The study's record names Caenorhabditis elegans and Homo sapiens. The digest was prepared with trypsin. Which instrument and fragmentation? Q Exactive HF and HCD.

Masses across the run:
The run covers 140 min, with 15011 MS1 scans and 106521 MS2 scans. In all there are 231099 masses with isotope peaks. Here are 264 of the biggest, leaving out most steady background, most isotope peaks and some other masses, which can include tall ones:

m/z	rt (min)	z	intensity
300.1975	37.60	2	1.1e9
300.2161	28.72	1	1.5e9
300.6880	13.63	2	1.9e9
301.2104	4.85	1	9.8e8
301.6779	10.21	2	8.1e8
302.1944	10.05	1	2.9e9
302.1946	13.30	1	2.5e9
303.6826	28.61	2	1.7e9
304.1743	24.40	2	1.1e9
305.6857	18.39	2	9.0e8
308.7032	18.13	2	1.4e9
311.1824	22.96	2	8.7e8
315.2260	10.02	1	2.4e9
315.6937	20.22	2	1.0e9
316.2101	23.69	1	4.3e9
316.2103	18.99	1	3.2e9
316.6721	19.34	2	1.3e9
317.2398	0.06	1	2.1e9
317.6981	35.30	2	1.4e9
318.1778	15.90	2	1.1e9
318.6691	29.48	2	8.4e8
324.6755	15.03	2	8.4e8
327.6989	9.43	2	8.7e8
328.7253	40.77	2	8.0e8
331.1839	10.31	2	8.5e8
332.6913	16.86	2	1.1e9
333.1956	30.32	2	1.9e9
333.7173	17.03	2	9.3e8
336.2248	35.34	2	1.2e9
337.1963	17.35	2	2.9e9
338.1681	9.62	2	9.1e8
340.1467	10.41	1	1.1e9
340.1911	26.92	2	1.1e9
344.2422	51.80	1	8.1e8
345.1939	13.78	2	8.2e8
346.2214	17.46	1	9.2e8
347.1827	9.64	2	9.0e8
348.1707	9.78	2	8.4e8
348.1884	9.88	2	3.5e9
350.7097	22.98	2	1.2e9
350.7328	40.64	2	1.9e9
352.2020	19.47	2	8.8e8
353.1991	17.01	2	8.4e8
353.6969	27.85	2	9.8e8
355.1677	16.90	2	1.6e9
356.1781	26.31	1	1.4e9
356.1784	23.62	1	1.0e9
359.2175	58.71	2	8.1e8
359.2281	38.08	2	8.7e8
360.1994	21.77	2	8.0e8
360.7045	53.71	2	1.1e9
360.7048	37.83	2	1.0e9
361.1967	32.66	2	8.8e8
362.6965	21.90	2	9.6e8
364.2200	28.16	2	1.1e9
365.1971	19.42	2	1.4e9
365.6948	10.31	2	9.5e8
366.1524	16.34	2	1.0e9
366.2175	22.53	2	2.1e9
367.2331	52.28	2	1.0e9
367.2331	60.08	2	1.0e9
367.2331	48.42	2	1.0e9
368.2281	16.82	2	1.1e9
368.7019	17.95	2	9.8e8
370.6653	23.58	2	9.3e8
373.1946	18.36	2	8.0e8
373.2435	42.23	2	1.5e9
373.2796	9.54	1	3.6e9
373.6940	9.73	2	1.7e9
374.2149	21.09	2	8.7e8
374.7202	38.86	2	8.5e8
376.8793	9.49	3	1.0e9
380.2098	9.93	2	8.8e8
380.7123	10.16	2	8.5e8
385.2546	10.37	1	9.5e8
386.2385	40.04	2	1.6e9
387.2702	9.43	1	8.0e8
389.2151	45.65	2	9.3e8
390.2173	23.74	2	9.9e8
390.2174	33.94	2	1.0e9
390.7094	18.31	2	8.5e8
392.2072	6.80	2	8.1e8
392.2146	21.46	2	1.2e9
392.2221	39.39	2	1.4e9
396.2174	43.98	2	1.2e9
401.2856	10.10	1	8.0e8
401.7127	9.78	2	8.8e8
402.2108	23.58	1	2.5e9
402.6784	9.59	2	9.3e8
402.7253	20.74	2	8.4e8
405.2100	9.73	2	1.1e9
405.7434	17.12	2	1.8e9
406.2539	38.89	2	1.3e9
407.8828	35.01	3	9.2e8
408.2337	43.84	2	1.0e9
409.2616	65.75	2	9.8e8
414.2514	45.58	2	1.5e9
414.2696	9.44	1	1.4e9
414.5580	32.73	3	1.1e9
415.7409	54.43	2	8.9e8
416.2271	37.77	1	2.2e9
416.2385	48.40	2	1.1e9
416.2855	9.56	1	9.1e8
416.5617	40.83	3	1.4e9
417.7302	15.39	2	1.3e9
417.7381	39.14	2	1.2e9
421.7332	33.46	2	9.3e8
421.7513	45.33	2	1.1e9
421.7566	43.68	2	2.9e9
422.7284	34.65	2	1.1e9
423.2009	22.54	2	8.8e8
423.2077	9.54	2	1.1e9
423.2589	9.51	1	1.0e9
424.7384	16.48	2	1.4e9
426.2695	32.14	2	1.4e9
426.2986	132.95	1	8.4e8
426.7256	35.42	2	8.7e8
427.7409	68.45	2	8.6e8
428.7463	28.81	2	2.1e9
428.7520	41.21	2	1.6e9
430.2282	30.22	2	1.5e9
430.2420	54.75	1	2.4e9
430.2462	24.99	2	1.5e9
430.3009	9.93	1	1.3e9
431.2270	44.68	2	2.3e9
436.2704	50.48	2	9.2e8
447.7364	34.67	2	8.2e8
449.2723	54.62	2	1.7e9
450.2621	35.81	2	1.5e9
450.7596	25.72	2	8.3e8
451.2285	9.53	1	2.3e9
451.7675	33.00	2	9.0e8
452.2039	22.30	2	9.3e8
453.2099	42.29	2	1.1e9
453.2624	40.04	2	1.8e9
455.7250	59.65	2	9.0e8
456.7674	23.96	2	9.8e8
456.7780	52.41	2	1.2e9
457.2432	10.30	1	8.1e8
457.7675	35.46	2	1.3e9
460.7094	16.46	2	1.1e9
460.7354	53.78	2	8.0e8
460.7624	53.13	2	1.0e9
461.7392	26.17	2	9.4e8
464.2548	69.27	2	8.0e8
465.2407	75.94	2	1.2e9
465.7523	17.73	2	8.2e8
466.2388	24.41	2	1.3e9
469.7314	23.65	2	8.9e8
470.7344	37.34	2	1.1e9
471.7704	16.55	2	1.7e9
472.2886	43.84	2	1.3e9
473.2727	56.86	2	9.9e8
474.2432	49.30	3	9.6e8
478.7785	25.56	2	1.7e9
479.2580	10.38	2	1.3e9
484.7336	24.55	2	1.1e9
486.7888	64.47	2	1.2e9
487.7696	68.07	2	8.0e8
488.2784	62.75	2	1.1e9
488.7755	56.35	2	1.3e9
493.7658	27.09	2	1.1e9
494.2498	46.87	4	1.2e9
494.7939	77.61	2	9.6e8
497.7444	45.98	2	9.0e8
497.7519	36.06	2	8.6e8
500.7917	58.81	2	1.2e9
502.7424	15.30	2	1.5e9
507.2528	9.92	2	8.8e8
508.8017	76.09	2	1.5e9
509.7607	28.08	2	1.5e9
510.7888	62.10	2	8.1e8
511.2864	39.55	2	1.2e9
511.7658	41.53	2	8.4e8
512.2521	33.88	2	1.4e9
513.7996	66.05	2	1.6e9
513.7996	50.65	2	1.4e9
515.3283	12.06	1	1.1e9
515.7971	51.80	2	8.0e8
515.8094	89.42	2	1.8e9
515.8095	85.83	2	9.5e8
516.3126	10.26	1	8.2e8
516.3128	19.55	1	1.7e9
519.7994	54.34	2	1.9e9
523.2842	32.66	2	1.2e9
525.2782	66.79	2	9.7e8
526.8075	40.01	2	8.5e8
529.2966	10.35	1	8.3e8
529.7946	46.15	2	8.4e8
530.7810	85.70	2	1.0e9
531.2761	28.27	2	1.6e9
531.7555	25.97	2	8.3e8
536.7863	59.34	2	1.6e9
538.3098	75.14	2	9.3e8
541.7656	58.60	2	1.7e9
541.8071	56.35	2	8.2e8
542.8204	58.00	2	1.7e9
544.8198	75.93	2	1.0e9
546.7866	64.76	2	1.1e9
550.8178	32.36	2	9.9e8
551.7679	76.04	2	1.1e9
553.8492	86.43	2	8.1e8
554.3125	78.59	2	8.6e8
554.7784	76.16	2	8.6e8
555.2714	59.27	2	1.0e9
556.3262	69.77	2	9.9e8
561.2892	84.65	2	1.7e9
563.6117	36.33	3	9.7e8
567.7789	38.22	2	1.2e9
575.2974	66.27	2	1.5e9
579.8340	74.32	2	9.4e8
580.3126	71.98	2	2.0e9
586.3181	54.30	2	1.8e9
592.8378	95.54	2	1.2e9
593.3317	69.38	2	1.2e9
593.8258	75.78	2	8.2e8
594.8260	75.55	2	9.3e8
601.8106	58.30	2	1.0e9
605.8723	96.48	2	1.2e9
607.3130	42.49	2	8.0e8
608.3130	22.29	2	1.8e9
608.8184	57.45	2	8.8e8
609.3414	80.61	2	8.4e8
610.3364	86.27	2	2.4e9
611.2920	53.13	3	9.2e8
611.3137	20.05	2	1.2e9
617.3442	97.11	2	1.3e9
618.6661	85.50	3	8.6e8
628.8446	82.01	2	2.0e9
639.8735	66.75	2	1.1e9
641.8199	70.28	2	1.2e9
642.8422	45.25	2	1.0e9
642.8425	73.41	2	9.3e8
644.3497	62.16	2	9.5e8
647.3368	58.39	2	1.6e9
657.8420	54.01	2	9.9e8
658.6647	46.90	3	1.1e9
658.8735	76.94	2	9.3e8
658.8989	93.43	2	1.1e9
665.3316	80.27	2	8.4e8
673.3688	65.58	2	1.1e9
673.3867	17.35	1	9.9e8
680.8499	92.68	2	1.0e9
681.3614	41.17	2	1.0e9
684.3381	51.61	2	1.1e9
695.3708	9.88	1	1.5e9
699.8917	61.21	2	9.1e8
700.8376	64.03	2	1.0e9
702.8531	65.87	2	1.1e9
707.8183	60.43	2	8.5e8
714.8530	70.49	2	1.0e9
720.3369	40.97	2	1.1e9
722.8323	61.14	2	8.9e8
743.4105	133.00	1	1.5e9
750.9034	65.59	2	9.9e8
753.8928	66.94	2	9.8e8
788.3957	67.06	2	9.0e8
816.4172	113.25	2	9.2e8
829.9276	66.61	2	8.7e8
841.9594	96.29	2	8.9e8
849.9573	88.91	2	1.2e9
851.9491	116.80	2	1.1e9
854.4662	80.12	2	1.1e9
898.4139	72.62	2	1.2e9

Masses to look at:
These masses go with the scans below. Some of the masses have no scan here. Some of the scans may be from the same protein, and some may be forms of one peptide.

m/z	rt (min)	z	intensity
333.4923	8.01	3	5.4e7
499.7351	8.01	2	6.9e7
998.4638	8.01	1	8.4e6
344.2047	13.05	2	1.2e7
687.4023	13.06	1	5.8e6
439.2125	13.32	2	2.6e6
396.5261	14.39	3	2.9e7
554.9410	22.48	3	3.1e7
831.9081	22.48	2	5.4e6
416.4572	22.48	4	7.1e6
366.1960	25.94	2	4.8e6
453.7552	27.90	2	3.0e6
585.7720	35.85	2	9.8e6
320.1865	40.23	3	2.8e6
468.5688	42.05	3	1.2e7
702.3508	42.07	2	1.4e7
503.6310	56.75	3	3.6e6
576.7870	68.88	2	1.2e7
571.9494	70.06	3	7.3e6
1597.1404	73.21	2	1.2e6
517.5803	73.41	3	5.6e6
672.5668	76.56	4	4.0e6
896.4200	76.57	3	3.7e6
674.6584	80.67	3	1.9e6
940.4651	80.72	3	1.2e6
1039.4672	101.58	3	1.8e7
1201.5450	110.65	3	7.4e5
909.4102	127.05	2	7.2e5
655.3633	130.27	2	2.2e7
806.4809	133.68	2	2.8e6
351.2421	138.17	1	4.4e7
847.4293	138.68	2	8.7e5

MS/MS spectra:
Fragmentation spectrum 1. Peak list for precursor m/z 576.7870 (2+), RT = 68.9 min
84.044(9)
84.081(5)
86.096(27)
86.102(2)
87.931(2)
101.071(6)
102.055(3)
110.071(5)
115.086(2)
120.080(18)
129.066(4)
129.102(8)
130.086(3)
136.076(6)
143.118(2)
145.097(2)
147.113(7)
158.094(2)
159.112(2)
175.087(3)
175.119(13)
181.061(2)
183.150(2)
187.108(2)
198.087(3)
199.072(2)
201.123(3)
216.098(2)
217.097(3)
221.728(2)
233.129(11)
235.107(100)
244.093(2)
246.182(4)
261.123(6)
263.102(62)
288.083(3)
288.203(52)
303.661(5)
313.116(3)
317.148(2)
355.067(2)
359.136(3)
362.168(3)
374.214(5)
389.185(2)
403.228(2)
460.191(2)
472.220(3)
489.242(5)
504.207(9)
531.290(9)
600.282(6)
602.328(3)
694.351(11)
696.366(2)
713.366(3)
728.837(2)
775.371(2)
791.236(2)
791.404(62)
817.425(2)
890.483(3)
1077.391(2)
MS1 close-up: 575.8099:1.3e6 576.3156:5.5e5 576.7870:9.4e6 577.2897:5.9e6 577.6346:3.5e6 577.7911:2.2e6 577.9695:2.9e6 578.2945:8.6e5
ID: DFVPYQDIR
Probability: 99%
Next best: none
Peak labels: 175.119 -> y1 | 288.203 -> y2 | 403.228 -> y3 | 531.290 -> y4 | 694.351 -> y5 | 791.404 -> y6 | 890.483 -> y7 | 263.102 -> b2 | 362.168 -> b3 | 158.094 -> y1-NH3 | 235.107 -> a2 | 216.098 -> internal-QD-CO | 233.129 -> internal-PY-CO | 244.093 -> internal-QD | 261.123 -> internal-PY | 504.207 -> internal-PYQD | 84.044 -> immonium Q-NH3 | 86.096 -> immonium L/I | 101.071 -> immonium Q | 120.080 -> immonium F | 136.076 -> immonium Y

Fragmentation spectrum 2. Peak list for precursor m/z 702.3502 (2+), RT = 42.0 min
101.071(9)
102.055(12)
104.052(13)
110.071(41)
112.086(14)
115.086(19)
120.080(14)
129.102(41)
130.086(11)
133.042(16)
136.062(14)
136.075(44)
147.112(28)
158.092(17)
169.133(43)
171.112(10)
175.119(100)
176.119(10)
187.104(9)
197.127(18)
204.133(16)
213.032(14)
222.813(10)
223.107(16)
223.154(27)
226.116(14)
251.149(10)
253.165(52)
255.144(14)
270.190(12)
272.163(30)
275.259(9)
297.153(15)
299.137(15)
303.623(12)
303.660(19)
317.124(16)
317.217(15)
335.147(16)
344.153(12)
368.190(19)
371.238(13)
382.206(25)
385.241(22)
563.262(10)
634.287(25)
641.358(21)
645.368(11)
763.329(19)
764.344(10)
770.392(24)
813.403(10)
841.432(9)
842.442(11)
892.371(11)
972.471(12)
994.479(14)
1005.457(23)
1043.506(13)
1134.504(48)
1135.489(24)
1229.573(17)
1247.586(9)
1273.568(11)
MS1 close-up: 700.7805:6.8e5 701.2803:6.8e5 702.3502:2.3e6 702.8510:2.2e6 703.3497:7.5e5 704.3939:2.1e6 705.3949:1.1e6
ID: IRELEEAMAGER
Probability: 99%
Next best: none
Peak labels: 175.119 -> y1 | 563.262 -> y5 | 634.287 -> y6 | 763.329 -> y7 | 892.371 -> y8 | 1005.457 -> y9 | 1134.504 -> y10 | 270.190 -> b2 | 641.358 -> b5 | 770.392 -> b6 | 841.432 -> b7 | 972.471 -> b8 | 1043.506 -> b9 | 1229.573 -> b11 | 158.092 -> y1-NH3 | 344.153 -> y3-NH3 | 1273.568 -> y11-NH3 | 253.165 -> b2-NH3 | 382.206 -> b3-NH3 | 371.238 -> a3 | 102.055 -> immonium E | 104.052 -> immonium M | 112.086 -> immonium R-NH3

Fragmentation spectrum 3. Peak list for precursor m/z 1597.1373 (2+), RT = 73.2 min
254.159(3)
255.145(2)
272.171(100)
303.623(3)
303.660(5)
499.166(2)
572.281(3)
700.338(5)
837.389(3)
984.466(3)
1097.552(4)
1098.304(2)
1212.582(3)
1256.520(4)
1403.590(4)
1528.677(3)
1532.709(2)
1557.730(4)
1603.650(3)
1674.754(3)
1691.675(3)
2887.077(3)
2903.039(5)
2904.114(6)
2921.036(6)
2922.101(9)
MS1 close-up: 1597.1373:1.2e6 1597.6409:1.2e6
ID: ENEN[Deamidated]GEEEEEEAEFGEEDLFHQQGDPR
Probability: 65%
Next best: EN[Deamidated]ENGEEEEEEAEFGEEDLFHQQGDPR, 20%; ENENGEEEEEEAEFGEEDLFHQQGDPR isolated at M+1, 5%
Peak labels (top candidate): 272.171 -> y2 | 572.281 -> y5 | 700.338 -> y6 | 837.389 -> y7 | 984.466 -> y8 | 1097.552 -> y9 | 1212.582 -> y10 | 1674.754 -> y14 | 2922.101 -> b25 | 254.159 -> y2-H2O | 255.145 -> y2-NH3 | 2904.114 -> b25-H2O

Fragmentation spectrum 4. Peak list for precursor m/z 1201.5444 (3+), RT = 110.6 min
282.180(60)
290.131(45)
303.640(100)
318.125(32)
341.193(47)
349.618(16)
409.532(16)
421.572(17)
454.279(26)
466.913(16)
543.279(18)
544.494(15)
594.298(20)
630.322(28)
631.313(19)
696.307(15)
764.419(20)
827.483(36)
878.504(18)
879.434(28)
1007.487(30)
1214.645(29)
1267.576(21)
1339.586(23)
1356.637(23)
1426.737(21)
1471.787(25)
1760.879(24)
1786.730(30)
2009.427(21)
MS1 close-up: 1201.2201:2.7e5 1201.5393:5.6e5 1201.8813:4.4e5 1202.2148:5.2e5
ID: MWPLAFGSGMGLGM[Oxidation]AYSNC[Carbamidomethyl]QHDFQAPYLLHGK isolated at M+2
Probability: 15%
Next best: MWPLAFGSGM[Oxidation]GLGMAYSNC[Carbamidomethyl]QHDFQAPYLLHGK isolated at M+2, 15%; MWPLAFGSGM[Oxidation]GLGMAYSN[Deamidated]C[Carbamidomethyl]QHDFQAPYLLHGK isolated at M+1, 15%
Peak labels (top candidate): 341.193 -> y3 | 454.279 -> y4 | 827.483 -> y7 | 318.125 -> b2 | 290.131 -> a2 | 282.180 -> internal-PLA

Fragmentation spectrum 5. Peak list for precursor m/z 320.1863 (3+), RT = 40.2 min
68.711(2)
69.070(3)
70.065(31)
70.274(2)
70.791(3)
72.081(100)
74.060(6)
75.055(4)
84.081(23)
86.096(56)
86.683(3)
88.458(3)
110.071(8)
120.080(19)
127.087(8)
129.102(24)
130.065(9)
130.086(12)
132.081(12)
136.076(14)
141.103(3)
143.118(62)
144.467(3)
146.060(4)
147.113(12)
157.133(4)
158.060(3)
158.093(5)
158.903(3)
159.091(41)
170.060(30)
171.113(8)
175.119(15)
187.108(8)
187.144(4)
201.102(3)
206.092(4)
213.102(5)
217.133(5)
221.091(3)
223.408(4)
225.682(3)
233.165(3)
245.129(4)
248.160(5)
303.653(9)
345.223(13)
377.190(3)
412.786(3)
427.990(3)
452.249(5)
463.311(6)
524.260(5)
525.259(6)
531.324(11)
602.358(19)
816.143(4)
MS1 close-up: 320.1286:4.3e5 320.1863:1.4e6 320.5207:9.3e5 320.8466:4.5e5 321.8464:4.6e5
ID: none found

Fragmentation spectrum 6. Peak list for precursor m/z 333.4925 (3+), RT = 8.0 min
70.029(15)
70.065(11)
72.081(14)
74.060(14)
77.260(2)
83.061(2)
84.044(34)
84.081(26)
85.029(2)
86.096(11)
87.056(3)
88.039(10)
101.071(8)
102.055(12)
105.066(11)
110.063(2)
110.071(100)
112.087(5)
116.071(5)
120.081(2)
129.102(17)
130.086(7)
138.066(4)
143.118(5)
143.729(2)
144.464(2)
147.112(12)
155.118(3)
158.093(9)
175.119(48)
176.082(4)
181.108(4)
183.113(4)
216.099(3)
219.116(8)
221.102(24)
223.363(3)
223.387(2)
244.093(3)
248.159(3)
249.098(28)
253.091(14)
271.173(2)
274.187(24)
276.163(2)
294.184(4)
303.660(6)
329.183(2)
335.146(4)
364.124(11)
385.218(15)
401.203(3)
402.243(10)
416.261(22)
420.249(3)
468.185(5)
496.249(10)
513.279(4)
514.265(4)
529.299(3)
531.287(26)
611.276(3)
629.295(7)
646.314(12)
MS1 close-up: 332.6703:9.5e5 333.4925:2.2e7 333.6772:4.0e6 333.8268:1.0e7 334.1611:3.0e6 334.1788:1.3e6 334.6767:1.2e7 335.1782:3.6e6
ID: SQHDEQVR
Probability: 99%
Next best: none
Peak labels: 175.119 -> y1 | 274.187 -> y2 | 402.243 -> y3 | 531.287 -> y4 | 646.314 -> y5 | 216.099 -> b2 | 468.185 -> b4 | 158.093 -> y1-NH3 | 385.218 -> y3-NH3 | 513.279 -> y4-H2O | 514.265 -> y4-NH3 | 335.146 -> b3-H2O | 253.091 -> internal-HD | 72.081 -> immonium V | 84.044 -> immonium E-H2O | 88.039 -> immonium D | 101.071 -> immonium Q | 102.055 -> immonium E | 110.071 -> immonium H | 112.087 -> immonium R-NH3

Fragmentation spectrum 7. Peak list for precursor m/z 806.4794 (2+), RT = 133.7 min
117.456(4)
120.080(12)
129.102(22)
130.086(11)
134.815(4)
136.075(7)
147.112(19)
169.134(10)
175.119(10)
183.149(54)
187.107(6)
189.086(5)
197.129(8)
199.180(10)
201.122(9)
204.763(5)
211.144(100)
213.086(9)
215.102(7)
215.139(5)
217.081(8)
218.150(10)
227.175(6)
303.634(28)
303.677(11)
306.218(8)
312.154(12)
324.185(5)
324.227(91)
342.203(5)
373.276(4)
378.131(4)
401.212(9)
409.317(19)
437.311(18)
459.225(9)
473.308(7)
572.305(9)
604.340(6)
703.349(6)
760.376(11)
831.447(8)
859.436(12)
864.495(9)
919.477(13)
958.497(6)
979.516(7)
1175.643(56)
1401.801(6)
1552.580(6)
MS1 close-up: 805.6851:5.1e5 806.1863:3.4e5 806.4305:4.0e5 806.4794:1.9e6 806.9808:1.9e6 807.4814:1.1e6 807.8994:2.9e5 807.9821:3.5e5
ID: LPLLPVDFLMGVVAK
Probability: 99%
Next best: none
Peak labels: 147.112 -> y1 | 218.150 -> y2 | 473.308 -> y5 | 604.340 -> y6 | 864.495 -> y8 | 979.516 -> y9 | 1175.643 -> y11 | 1401.801 -> y13 | 211.144 -> b2 | 324.227 -> b3 | 437.311 -> b4 | 129.102 -> y1-H2O | 130.086 -> y1-NH3 | 201.122 -> y2-NH3 | 306.218 -> b3-H2O | 183.149 -> a2 | 409.317 -> a4 | 169.134 -> internal-PV-CO | 187.107 -> internal-VD-CO | 197.129 -> internal-PV | 199.180 -> internal-LL-CO | 215.102 -> internal-VD | 227.175 -> internal-LL | 312.154 -> internal-PVD | 459.225 -> internal-PVDF | 572.305 -> internal-PVDFL | 703.349 -> internal-PVDFLM | 120.080 -> immonium F

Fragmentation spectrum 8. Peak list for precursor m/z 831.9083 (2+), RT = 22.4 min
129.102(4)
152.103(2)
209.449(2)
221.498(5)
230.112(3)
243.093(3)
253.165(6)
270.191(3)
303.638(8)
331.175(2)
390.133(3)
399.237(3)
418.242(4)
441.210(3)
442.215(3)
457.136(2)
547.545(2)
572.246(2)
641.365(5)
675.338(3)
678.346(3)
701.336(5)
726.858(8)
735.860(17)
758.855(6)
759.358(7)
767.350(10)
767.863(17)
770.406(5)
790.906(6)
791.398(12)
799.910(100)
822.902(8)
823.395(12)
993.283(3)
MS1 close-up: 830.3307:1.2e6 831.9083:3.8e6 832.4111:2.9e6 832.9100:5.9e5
Compared with scan 2, the neutral mass is about 259.12 Da heavier. Recurring here: scan 2's b2, b5 and b6.
ID: IRELEEAM[Oxidation]AGERDK
Probability: 99%
Next best: none
Peak labels: 418.242 -> y3 | 675.338 -> y6 | 270.191 -> b2 | 399.237 -> b3 | 641.365 -> b5 | 770.406 -> b6 | 701.336 -> b12++ | 758.855 -> b13++ | 129.102 -> y1-H2O | 253.165 -> b2-NH3 | 799.910 -> prec-CH4SO++ | 822.902 -> prec-H2O++ | 823.395 -> prec-NH3++ | 759.358 -> b13++ 13C

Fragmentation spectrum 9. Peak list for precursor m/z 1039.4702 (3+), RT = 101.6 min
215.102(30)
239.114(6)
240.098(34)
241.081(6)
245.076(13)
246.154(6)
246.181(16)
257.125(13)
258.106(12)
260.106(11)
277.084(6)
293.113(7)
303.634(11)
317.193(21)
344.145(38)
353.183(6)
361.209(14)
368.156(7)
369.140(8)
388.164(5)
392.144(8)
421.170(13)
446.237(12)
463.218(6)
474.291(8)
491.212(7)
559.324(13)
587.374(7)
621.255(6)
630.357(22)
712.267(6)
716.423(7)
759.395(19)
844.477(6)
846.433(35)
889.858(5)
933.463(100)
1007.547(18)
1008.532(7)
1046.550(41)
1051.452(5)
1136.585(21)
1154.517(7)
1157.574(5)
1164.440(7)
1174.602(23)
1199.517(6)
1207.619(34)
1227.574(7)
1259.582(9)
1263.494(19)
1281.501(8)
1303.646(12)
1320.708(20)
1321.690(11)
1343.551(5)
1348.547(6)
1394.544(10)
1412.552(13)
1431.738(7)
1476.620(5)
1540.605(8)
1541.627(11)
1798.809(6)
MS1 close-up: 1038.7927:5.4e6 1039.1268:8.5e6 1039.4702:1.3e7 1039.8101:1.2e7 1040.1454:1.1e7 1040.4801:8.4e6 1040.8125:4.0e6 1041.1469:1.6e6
ID: EQEM[Oxidation]TEM[Oxidation]RDVMQQQLAEYQELLDVK
Probability: 90%
Next best: none
Peak labels: 246.181 -> y2 | 361.209 -> y3 | 474.291 -> y4 | 587.374 -> y5 | 716.423 -> y6 | 844.477 -> y7 | 1007.547 -> y8 | 1136.585 -> y9 | 1207.619 -> y10 | 1320.708 -> y11 | 258.106 -> b2 | 1281.501 -> b10 | 1412.552 -> b11 | 1540.605 -> b12 | 1431.738 -> y12-NH3 | 240.098 -> b2-H2O | 241.081 -> b2-NH3 | 369.140 -> b3-H2O | 1164.440 -> b9-H2O | 1263.494 -> b10-H2O | 1348.547 -> b11-CH4SO | 1394.544 -> b11-H2O | 889.858 -> b14-H2O++ | 388.164 -> internal-MQQ | 421.170 -> internal-EYQ

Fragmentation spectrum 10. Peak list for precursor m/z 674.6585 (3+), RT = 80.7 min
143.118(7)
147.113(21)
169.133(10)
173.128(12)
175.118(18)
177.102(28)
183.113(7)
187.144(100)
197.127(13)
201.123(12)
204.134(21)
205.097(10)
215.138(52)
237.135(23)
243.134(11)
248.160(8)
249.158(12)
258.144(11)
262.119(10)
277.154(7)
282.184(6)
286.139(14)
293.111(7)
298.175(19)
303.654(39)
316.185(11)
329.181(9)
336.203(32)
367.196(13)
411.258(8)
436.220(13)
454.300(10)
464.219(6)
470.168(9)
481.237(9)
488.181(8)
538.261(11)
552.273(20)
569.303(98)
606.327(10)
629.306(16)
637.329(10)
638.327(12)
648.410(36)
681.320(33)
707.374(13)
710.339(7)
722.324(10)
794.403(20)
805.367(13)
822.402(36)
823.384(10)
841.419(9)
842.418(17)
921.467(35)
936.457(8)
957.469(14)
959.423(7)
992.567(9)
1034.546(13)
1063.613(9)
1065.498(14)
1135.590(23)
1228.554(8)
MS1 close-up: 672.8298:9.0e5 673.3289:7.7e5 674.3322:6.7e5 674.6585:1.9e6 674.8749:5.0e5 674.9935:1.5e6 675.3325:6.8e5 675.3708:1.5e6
ID: VHVPC[Carbamidomethyl]ETLEYIEANYGK
Probability: 99%
Next best: none
Peak labels: 147.113 -> y1 | 204.134 -> y2 | 367.196 -> y3 | 481.237 -> y4 | 552.273 -> y5 | 681.320 -> y6 | 794.403 -> y7 | 957.469 -> y8 | 237.135 -> b2 | 336.203 -> b3 | 722.324 -> b6 | 823.384 -> b7 | 936.457 -> b8 | 1065.498 -> b9 | 1228.554 -> b10 | 464.219 -> y4-NH3 | 805.367 -> b7-H2O | 488.181 -> internal-PC[Carbamidomethyl]ET
Likely also present: TLTIVDTGIGMTK (2+), giving 215.138 -> b2 | 248.160 -> y2 | 316.185 -> b3 | 436.220 -> y4 | 606.327 -> y6 | 707.374 -> y7 | 822.402 -> y8 | 921.467 -> y9 | 1034.546 -> y10

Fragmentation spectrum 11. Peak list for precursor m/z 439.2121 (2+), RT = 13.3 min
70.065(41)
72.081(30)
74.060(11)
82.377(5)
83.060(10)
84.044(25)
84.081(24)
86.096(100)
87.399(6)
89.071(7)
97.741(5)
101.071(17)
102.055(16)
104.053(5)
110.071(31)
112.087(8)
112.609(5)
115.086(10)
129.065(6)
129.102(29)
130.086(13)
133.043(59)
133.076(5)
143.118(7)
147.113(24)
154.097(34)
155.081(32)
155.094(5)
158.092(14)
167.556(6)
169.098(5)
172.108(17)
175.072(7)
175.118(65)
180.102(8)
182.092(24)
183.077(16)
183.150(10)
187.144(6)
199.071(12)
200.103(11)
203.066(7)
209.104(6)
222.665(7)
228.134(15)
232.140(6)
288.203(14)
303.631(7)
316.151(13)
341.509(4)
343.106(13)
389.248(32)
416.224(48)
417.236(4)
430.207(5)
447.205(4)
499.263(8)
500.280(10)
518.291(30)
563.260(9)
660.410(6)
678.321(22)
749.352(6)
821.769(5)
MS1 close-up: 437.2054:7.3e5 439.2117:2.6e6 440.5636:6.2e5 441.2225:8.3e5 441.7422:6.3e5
ID: QAC[Carbamidomethyl]ETLR
Probability: 99%
Next best: none
Peak labels: 175.118 -> y1 | 288.203 -> y2 | 389.248 -> y3 | 518.291 -> y4 | 678.321 -> y5 | 749.352 -> y6 | 200.103 -> b2 | 158.092 -> y1-NH3 | 500.280 -> y4-H2O | 182.092 -> b2-H2O | 183.077 -> b2-NH3 | 343.106 -> b3-NH3 | 101.071 -> a1 | 172.108 -> a2 | 430.207 -> prec-H2O++ | 74.060 -> immonium T | 84.044 -> immonium E-H2O | 86.096 -> immonium L/I | 102.055 -> immonium E | 112.087 -> immonium R-NH3 | 133.043 -> immonium C(cam)

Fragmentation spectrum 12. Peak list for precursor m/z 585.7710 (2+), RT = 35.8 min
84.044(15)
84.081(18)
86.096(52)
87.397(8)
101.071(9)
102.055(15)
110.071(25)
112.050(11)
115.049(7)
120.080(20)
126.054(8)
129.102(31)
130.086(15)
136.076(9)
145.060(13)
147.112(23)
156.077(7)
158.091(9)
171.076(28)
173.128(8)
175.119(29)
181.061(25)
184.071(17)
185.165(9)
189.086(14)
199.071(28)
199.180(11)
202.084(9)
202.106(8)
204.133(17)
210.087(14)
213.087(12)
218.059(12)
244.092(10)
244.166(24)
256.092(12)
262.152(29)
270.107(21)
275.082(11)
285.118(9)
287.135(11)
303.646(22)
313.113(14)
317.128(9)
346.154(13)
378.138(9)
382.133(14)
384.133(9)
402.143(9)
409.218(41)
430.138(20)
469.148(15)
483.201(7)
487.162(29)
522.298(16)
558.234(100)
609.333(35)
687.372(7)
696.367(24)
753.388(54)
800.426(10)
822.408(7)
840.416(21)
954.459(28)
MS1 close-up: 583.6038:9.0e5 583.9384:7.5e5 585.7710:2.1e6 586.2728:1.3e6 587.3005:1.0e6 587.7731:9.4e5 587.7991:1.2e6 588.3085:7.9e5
ID: ESGGSGSSLFSR
Probability: 99%
Next best: none
Peak labels: 175.119 -> y1 | 262.152 -> y2 | 409.218 -> y3 | 522.298 -> y4 | 609.333 -> y5 | 696.367 -> y6 | 753.388 -> y7 | 840.416 -> y8 | 954.459 -> y10 | 158.091 -> y1-NH3 | 822.408 -> y8-H2O | 199.071 -> b2-H2O | 256.092 -> b3-H2O | 313.113 -> b4-H2O | 102.055 -> a1 | 189.086 -> a2 | 84.044 -> immonium E-H2O | 86.096 -> immonium L/I | 120.080 -> immonium F

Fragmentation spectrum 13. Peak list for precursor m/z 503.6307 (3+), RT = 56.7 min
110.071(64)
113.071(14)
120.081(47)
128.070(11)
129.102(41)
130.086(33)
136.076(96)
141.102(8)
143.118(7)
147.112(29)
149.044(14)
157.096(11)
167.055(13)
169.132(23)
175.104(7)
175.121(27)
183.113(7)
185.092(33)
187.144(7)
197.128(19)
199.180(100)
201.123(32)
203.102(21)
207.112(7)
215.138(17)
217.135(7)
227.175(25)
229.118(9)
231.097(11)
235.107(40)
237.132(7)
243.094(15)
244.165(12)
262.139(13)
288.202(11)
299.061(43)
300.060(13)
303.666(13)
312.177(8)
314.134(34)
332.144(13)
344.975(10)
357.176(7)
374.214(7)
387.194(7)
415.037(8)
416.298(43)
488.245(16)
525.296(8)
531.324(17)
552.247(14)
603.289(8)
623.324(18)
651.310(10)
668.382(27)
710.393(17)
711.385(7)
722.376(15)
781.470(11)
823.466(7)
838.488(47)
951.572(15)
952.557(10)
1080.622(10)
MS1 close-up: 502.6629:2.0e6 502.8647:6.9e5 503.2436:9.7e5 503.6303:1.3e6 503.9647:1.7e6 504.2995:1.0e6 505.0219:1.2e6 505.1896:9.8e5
ID: ILTTEIGLHDLRK
Probability: 99%
Next best: none
Peak labels: 147.112 -> y1 | 416.298 -> y3 | 531.324 -> y4 | 668.382 -> y5 | 781.470 -> y6 | 838.488 -> y7 | 951.572 -> y8 | 1080.622 -> y9 | 227.175 -> b2 | 129.102 -> y1-H2O | 130.086 -> y1-NH3 | 199.180 -> a2 | 314.134 -> internal-TTE-H2O | 332.144 -> internal-TTE | 110.071 -> immonium H

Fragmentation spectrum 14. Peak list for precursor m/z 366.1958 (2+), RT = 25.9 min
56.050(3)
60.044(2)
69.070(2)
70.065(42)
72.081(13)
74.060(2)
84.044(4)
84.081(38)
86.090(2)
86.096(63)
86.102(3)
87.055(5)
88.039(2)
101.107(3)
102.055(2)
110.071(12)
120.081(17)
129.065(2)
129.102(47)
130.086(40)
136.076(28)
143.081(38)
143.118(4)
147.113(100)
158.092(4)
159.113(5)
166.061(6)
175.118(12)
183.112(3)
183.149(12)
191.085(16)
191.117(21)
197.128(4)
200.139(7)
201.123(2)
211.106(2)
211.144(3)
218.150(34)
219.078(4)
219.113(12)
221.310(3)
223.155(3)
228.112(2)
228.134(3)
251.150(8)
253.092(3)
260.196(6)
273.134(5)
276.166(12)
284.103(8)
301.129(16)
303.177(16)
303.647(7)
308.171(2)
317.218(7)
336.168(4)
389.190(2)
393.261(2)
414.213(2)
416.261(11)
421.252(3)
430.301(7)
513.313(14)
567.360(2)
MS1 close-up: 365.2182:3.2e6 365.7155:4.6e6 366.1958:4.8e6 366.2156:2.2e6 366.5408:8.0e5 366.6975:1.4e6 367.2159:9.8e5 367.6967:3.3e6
ID: SMPLGAR
Probability: 95%
Next best: none
Peak labels: 175.118 -> y1 | 303.177 -> y3 | 416.261 -> y4 | 513.313 -> y5 | 219.078 -> b2 | 158.092 -> y1-NH3 | 60.044 -> a1 | 191.085 -> a2 | 70.065 -> immonium P | 86.096 -> immonium L/I

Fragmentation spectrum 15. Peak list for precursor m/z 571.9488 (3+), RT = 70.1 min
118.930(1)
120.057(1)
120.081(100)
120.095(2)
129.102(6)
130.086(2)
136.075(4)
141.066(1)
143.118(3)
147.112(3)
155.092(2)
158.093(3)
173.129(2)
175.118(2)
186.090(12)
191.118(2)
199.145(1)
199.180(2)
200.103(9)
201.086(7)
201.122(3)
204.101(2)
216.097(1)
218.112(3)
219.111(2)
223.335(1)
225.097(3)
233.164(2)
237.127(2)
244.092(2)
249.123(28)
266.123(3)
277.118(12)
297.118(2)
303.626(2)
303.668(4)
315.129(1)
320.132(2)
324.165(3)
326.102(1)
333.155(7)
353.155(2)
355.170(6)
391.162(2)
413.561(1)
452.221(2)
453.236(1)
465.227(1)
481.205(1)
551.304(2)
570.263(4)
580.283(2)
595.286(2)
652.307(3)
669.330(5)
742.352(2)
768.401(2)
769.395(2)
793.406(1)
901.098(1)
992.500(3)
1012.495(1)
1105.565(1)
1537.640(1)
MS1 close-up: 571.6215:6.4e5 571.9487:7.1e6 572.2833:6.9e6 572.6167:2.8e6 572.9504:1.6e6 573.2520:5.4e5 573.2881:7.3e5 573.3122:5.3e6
ID: unknown

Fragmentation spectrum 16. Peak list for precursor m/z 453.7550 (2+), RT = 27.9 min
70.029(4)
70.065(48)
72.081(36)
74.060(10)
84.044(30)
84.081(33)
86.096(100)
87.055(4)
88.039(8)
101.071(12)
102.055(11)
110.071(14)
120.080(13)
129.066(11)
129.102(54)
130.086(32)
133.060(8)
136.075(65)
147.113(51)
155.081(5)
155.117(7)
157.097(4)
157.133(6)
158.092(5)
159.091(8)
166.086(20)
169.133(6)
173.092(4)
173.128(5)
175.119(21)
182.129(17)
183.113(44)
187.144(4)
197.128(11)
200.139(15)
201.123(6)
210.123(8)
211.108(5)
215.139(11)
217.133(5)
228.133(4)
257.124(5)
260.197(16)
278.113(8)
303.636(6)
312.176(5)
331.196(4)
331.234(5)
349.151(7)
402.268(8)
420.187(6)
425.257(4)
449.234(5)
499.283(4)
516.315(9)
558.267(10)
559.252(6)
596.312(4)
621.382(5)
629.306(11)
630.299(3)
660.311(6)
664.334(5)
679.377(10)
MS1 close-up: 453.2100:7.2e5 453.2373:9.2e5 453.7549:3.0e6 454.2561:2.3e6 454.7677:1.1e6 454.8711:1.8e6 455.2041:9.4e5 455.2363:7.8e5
ID: QVYNAAIK
Probability: 99%
Next best: none
Peak labels: 147.113 -> y1 | 260.197 -> y2 | 331.234 -> y3 | 402.268 -> y4 | 516.315 -> y5 | 679.377 -> y6 | 228.133 -> b2 | 129.102 -> y1-H2O | 130.086 -> y1-NH3 | 499.283 -> y5-NH3 | 210.123 -> b2-H2O | 211.108 -> b2-NH3 | 558.267 -> b5-H2O | 559.252 -> b5-NH3 | 629.306 -> b6-H2O | 101.071 -> a1 | 200.139 -> a2 | 257.124 -> internal-NAA | 278.113 -> internal-YN | 349.151 -> internal-YNA | 420.187 -> internal-YNAA | 72.081 -> immonium V | 84.044 -> immonium Q-NH3 | 84.081 -> immonium K-NH3 | 86.096 -> immonium L/I | 87.055 -> immonium N | 136.075 -> immonium Y

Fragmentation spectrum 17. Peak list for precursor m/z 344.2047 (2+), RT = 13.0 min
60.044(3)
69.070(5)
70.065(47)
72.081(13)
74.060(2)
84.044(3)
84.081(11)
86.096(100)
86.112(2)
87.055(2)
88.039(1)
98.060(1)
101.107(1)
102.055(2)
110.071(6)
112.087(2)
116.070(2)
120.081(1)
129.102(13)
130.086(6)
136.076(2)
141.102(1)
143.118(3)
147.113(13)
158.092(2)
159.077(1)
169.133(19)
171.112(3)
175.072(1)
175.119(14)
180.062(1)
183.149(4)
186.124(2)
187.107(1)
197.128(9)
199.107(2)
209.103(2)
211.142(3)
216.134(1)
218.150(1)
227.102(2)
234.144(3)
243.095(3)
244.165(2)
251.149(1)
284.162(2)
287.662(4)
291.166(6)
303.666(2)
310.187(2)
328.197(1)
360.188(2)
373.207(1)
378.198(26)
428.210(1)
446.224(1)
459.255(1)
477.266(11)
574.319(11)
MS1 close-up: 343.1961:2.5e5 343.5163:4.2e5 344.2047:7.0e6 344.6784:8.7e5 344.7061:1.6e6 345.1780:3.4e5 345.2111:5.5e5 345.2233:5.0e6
ID: IPVSGSK
Probability: 99%
Next best: none
Peak labels: 147.113 -> y1 | 234.144 -> y2 | 291.166 -> y3 | 378.198 -> y4 | 477.266 -> y5 | 574.319 -> y6 | 287.662 -> y6++ | 211.142 -> b2 | 129.102 -> y1-H2O | 130.086 -> y1-NH3 | 216.134 -> y2-H2O | 360.188 -> y4-H2O | 459.255 -> y5-H2O | 183.149 -> a2 | 169.133 -> internal-PV-CO | 187.107 -> internal-VS | 197.128 -> internal-PV | 284.162 -> internal-PVS | 428.210 -> internal-PVSGS | 60.044 -> immonium S | 70.065 -> immonium P | 72.081 -> immonium V | 84.081 -> immonium K-NH3 | 86.096 -> immonium L/I | 101.107 -> immonium K

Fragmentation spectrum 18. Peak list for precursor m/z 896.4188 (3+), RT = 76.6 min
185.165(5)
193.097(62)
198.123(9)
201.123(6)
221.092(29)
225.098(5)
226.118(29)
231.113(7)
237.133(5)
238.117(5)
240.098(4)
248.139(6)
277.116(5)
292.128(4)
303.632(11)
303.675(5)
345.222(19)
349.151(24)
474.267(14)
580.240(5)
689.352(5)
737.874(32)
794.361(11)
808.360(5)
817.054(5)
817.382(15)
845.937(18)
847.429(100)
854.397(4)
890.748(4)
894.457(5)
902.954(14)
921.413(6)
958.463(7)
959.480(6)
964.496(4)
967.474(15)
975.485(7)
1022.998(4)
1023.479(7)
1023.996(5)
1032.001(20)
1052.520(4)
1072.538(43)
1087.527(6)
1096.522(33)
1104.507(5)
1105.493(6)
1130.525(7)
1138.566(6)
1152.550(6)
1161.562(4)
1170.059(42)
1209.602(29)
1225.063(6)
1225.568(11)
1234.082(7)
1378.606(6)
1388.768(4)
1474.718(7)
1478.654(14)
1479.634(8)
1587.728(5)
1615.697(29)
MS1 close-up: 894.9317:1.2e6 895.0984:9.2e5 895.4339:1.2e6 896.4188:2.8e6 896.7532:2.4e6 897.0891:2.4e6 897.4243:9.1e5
ID: GYQFEEENPLRDHPQPFEEGLR
Probability: 99%
Next best: none
Peak labels: 345.222 -> y3 | 474.267 -> y4 | 847.429 -> y7 | 975.485 -> y8 | 1072.538 -> y9 | 1209.602 -> y10 | 845.937 -> y14++ | 902.954 -> y15++ | 967.474 -> y16++ | 1032.001 -> y17++ | 1096.522 -> y18++ | 1170.059 -> y19++ | 1234.082 -> y20++ | 221.092 -> b2 | 349.151 -> b3 | 1478.654 -> b12 | 1615.697 -> b13 | 808.360 -> b13++ | 958.463 -> y8-NH3 | 1022.998 -> y17-H2O++ | 1023.479 -> y17-NH3++ | 1087.527 -> y18-H2O++ | 1225.568 -> y20-NH3++ | 193.097 -> a2 | 890.748 -> prec-NH3+++ | 198.123 -> internal-PQ-CO | 226.118 -> internal-PQ | 277.116 -> internal-FE | 292.128 -> internal-YQ

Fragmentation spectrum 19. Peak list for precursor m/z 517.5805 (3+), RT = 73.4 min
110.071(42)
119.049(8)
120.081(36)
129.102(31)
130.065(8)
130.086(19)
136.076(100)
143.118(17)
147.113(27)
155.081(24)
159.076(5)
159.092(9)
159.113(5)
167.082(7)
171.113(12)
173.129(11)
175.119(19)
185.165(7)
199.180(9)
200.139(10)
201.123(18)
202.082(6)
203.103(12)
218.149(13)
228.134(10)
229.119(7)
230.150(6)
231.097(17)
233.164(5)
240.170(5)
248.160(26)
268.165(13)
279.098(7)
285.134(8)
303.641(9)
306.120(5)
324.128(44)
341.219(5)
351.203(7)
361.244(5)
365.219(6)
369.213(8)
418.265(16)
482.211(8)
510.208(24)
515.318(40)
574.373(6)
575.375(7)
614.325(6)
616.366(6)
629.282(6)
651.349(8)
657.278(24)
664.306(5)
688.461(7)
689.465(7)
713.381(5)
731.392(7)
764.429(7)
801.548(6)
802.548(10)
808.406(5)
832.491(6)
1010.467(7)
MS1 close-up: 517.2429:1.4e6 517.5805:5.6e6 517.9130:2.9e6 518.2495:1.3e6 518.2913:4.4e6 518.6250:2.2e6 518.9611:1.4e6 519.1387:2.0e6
ID: DAHWFYDTPGITK
Probability: 99%
Next best: none
Peak labels: 147.113 -> y1 | 248.160 -> y2 | 361.244 -> y3 | 418.265 -> y4 | 515.318 -> y5 | 616.366 -> y6 | 731.392 -> y7 | 324.128 -> b3 | 510.208 -> b4 | 657.278 -> b5 | 129.102 -> y1-H2O | 130.086 -> y1-NH3 | 230.150 -> y2-H2O | 201.123 -> y4-NH3++ | 713.381 -> y7-H2O | 306.120 -> b3-H2O | 159.076 -> a2 | 482.211 -> a4 | 629.282 -> a5 | 143.118 -> internal-GI-CO | 155.081 -> internal-PG | 171.113 -> internal-GI | 268.165 -> internal-PGI | 279.098 -> internal-YD | 369.213 -> internal-TPGI | 110.071 -> immonium H | 120.081 -> immonium F | 136.076 -> immonium Y | 159.092 -> immonium W

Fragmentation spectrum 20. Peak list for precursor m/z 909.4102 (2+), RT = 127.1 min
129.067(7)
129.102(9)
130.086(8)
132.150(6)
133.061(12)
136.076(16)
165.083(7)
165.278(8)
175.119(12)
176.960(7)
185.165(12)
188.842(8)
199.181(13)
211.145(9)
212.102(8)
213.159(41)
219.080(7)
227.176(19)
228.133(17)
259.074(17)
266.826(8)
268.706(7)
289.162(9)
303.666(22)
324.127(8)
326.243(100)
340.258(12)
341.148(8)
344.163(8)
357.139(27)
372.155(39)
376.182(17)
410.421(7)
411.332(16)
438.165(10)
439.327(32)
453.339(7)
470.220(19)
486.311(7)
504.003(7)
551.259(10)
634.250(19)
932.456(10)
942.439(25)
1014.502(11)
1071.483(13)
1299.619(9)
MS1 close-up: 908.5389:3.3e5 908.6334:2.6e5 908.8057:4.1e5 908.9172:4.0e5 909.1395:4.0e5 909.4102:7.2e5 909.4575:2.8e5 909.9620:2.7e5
ID: [Gln->pyro-Glu]-QM[Oxidation]LFDLESAYNAFNR
Probability: 99%
Next best: none
Peak labels: 175.119 -> y1 | 289.162 -> y2 | 942.439 -> y8 | 1071.483 -> y9 | 259.074 -> b2 | 372.155 -> b3 | 634.250 -> b5 | 344.163 -> a3 | 136.076 -> immonium Y

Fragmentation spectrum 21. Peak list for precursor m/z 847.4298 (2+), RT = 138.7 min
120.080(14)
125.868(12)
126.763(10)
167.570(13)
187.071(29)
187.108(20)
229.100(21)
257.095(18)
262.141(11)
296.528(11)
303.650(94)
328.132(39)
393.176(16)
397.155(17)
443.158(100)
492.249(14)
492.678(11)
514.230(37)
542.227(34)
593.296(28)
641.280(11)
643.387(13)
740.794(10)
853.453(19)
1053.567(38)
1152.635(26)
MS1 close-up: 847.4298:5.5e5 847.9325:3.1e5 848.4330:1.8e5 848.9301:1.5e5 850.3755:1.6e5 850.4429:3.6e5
ID: C[Pyro-carbamidomethyl]IADVVSLFITVMDK
Probability: 75%
Next best: none
Peak labels: 262.141 -> y2 | 393.176 -> y3 | 492.249 -> y4 | 593.296 -> y5 | 853.453 -> y7 | 1053.567 -> y9 | 1152.635 -> y10 | 257.095 -> b2 | 328.132 -> b3 | 443.158 -> b4 | 542.227 -> b5 | 229.100 -> a2 | 514.230 -> a5 | 187.071 -> internal-AD | 187.108 -> internal-VS | 120.080 -> immonium F

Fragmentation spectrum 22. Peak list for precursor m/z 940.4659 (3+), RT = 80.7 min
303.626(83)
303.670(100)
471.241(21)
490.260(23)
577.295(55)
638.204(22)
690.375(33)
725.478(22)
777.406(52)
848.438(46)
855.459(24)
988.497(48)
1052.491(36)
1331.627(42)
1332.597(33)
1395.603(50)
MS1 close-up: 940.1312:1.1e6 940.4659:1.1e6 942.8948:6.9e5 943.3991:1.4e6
ID: GGVGSVALVNHVYAVGGNDGM[Oxidation]ASLSSVER isolated at M+1
Probability: 85%
Next best: none
Peak labels: 490.260 -> y4 | 577.295 -> y5 | 690.375 -> y6 | 777.406 -> y7 | 848.438 -> y8 | 1052.491 -> y10 | 1395.603 -> y14 | 988.497 -> y10-CH4SO

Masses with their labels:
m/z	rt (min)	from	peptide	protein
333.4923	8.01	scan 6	SQHDEQVR	LMNB2
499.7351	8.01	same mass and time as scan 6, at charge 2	SQHDEQVR	LMNB2
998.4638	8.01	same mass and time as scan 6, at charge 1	SQHDEQVR	LMNB2
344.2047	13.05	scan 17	IPVSGSK	COA1
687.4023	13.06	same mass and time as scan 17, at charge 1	IPVSGSK	COA1
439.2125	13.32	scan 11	QAC[Carbamidomethyl]ETLR	PEX5
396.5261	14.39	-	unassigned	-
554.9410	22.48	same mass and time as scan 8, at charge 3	IRELEEAM[Oxidation]AGERDK	LMNB2
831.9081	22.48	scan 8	IRELEEAM[Oxidation]AGERDK	LMNB2
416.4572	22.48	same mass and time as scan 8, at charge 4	IRELEEAM[Oxidation]AGERDK	LMNB2
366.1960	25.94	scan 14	SMPLGAR	COA1 (or a close relative)
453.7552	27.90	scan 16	QVYNAAIK	KLHL8
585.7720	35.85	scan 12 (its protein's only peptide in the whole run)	ESGGSGSSLFSR	SLC16A10 (rests on one peptide)
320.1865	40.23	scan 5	unassigned	-
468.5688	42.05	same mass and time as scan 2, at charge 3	IRELEEAMAGER	LMNB2
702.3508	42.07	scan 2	IRELEEAMAGER	LMNB2
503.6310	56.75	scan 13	ILTTEIGLHDLRK	ABCC4
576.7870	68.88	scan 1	DFVPYQDIR	PPIL4
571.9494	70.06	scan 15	unassigned	-
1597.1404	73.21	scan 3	ENEN[Deamidated]GEEEEEEAEFGEEDLFHQQGDPR (uncertain)	LMNB2
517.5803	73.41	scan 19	DAHWFYDTPGITK	NOA1
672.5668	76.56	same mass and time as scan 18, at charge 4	GYQFEEENPLRDHPQPFEEGLR	PEX5
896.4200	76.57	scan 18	GYQFEEENPLRDHPQPFEEGLR	PEX5
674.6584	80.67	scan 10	VHVPC[Carbamidomethyl]ETLEYIEANYGK	FKTN
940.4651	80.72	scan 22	GGVGSVALVNHVYAVGGNDGM[Oxidation]ASLSSVER isolated at M+1	KLHL8
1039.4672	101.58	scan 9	EQEM[Oxidation]TEM[Oxidation]RDVMQQQLAEYQELLDVK	LMNB2
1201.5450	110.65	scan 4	MWPLAFGSGMGLGM[Oxidation]AYSNC[Carbamidomethyl]QHDFQAPYLLHGK isolated at M+2 (only a guess)	MICOS10, if the peptide is right
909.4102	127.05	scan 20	[Gln->pyro-Glu]-QM[Oxidation]LFDLESAYNAFNR	VPS28
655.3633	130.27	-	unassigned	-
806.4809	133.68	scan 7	LPLLPVDFLMGVVAK	KLHL8
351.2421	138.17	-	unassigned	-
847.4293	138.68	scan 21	C[Pyro-carbamidomethyl]IADVVSLFITVMDK (uncertain)	VPS28, if the peptide is right

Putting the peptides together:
- Scans 2, 3, 6, 8 and 9: 5 peptides of Lamin-B2 (LMNB2, Q03252, Homo sapiens). These scans cover residues 265-272, 335-348, 357-381 and 585-611 of its 620 residues.
- Scans 7, 16 and 22: 3 peptides of Kelch-like protein 8 (KLHL8, Q9P2G9, Homo sapiens). These scans cover residues 229-236, 258-272 and 451-479 of its 620 residues.
- Scans 11 and 18: 2 peptides of Peroxisomal targeting signal 1 receptor (PEX5, P50542, Homo sapiens). These scans cover residues 323-344 and 421-427 of its 639 residues.
- Scans 14 and 17: 2 peptides of Cytochrome c oxidase assembly factor 1 homolog (COA1, Q9GZY4, Homo sapiens). These scans cover residues 12-18 and 91-97 of its 146 residues. 1 of the peptides could also come from a close relative.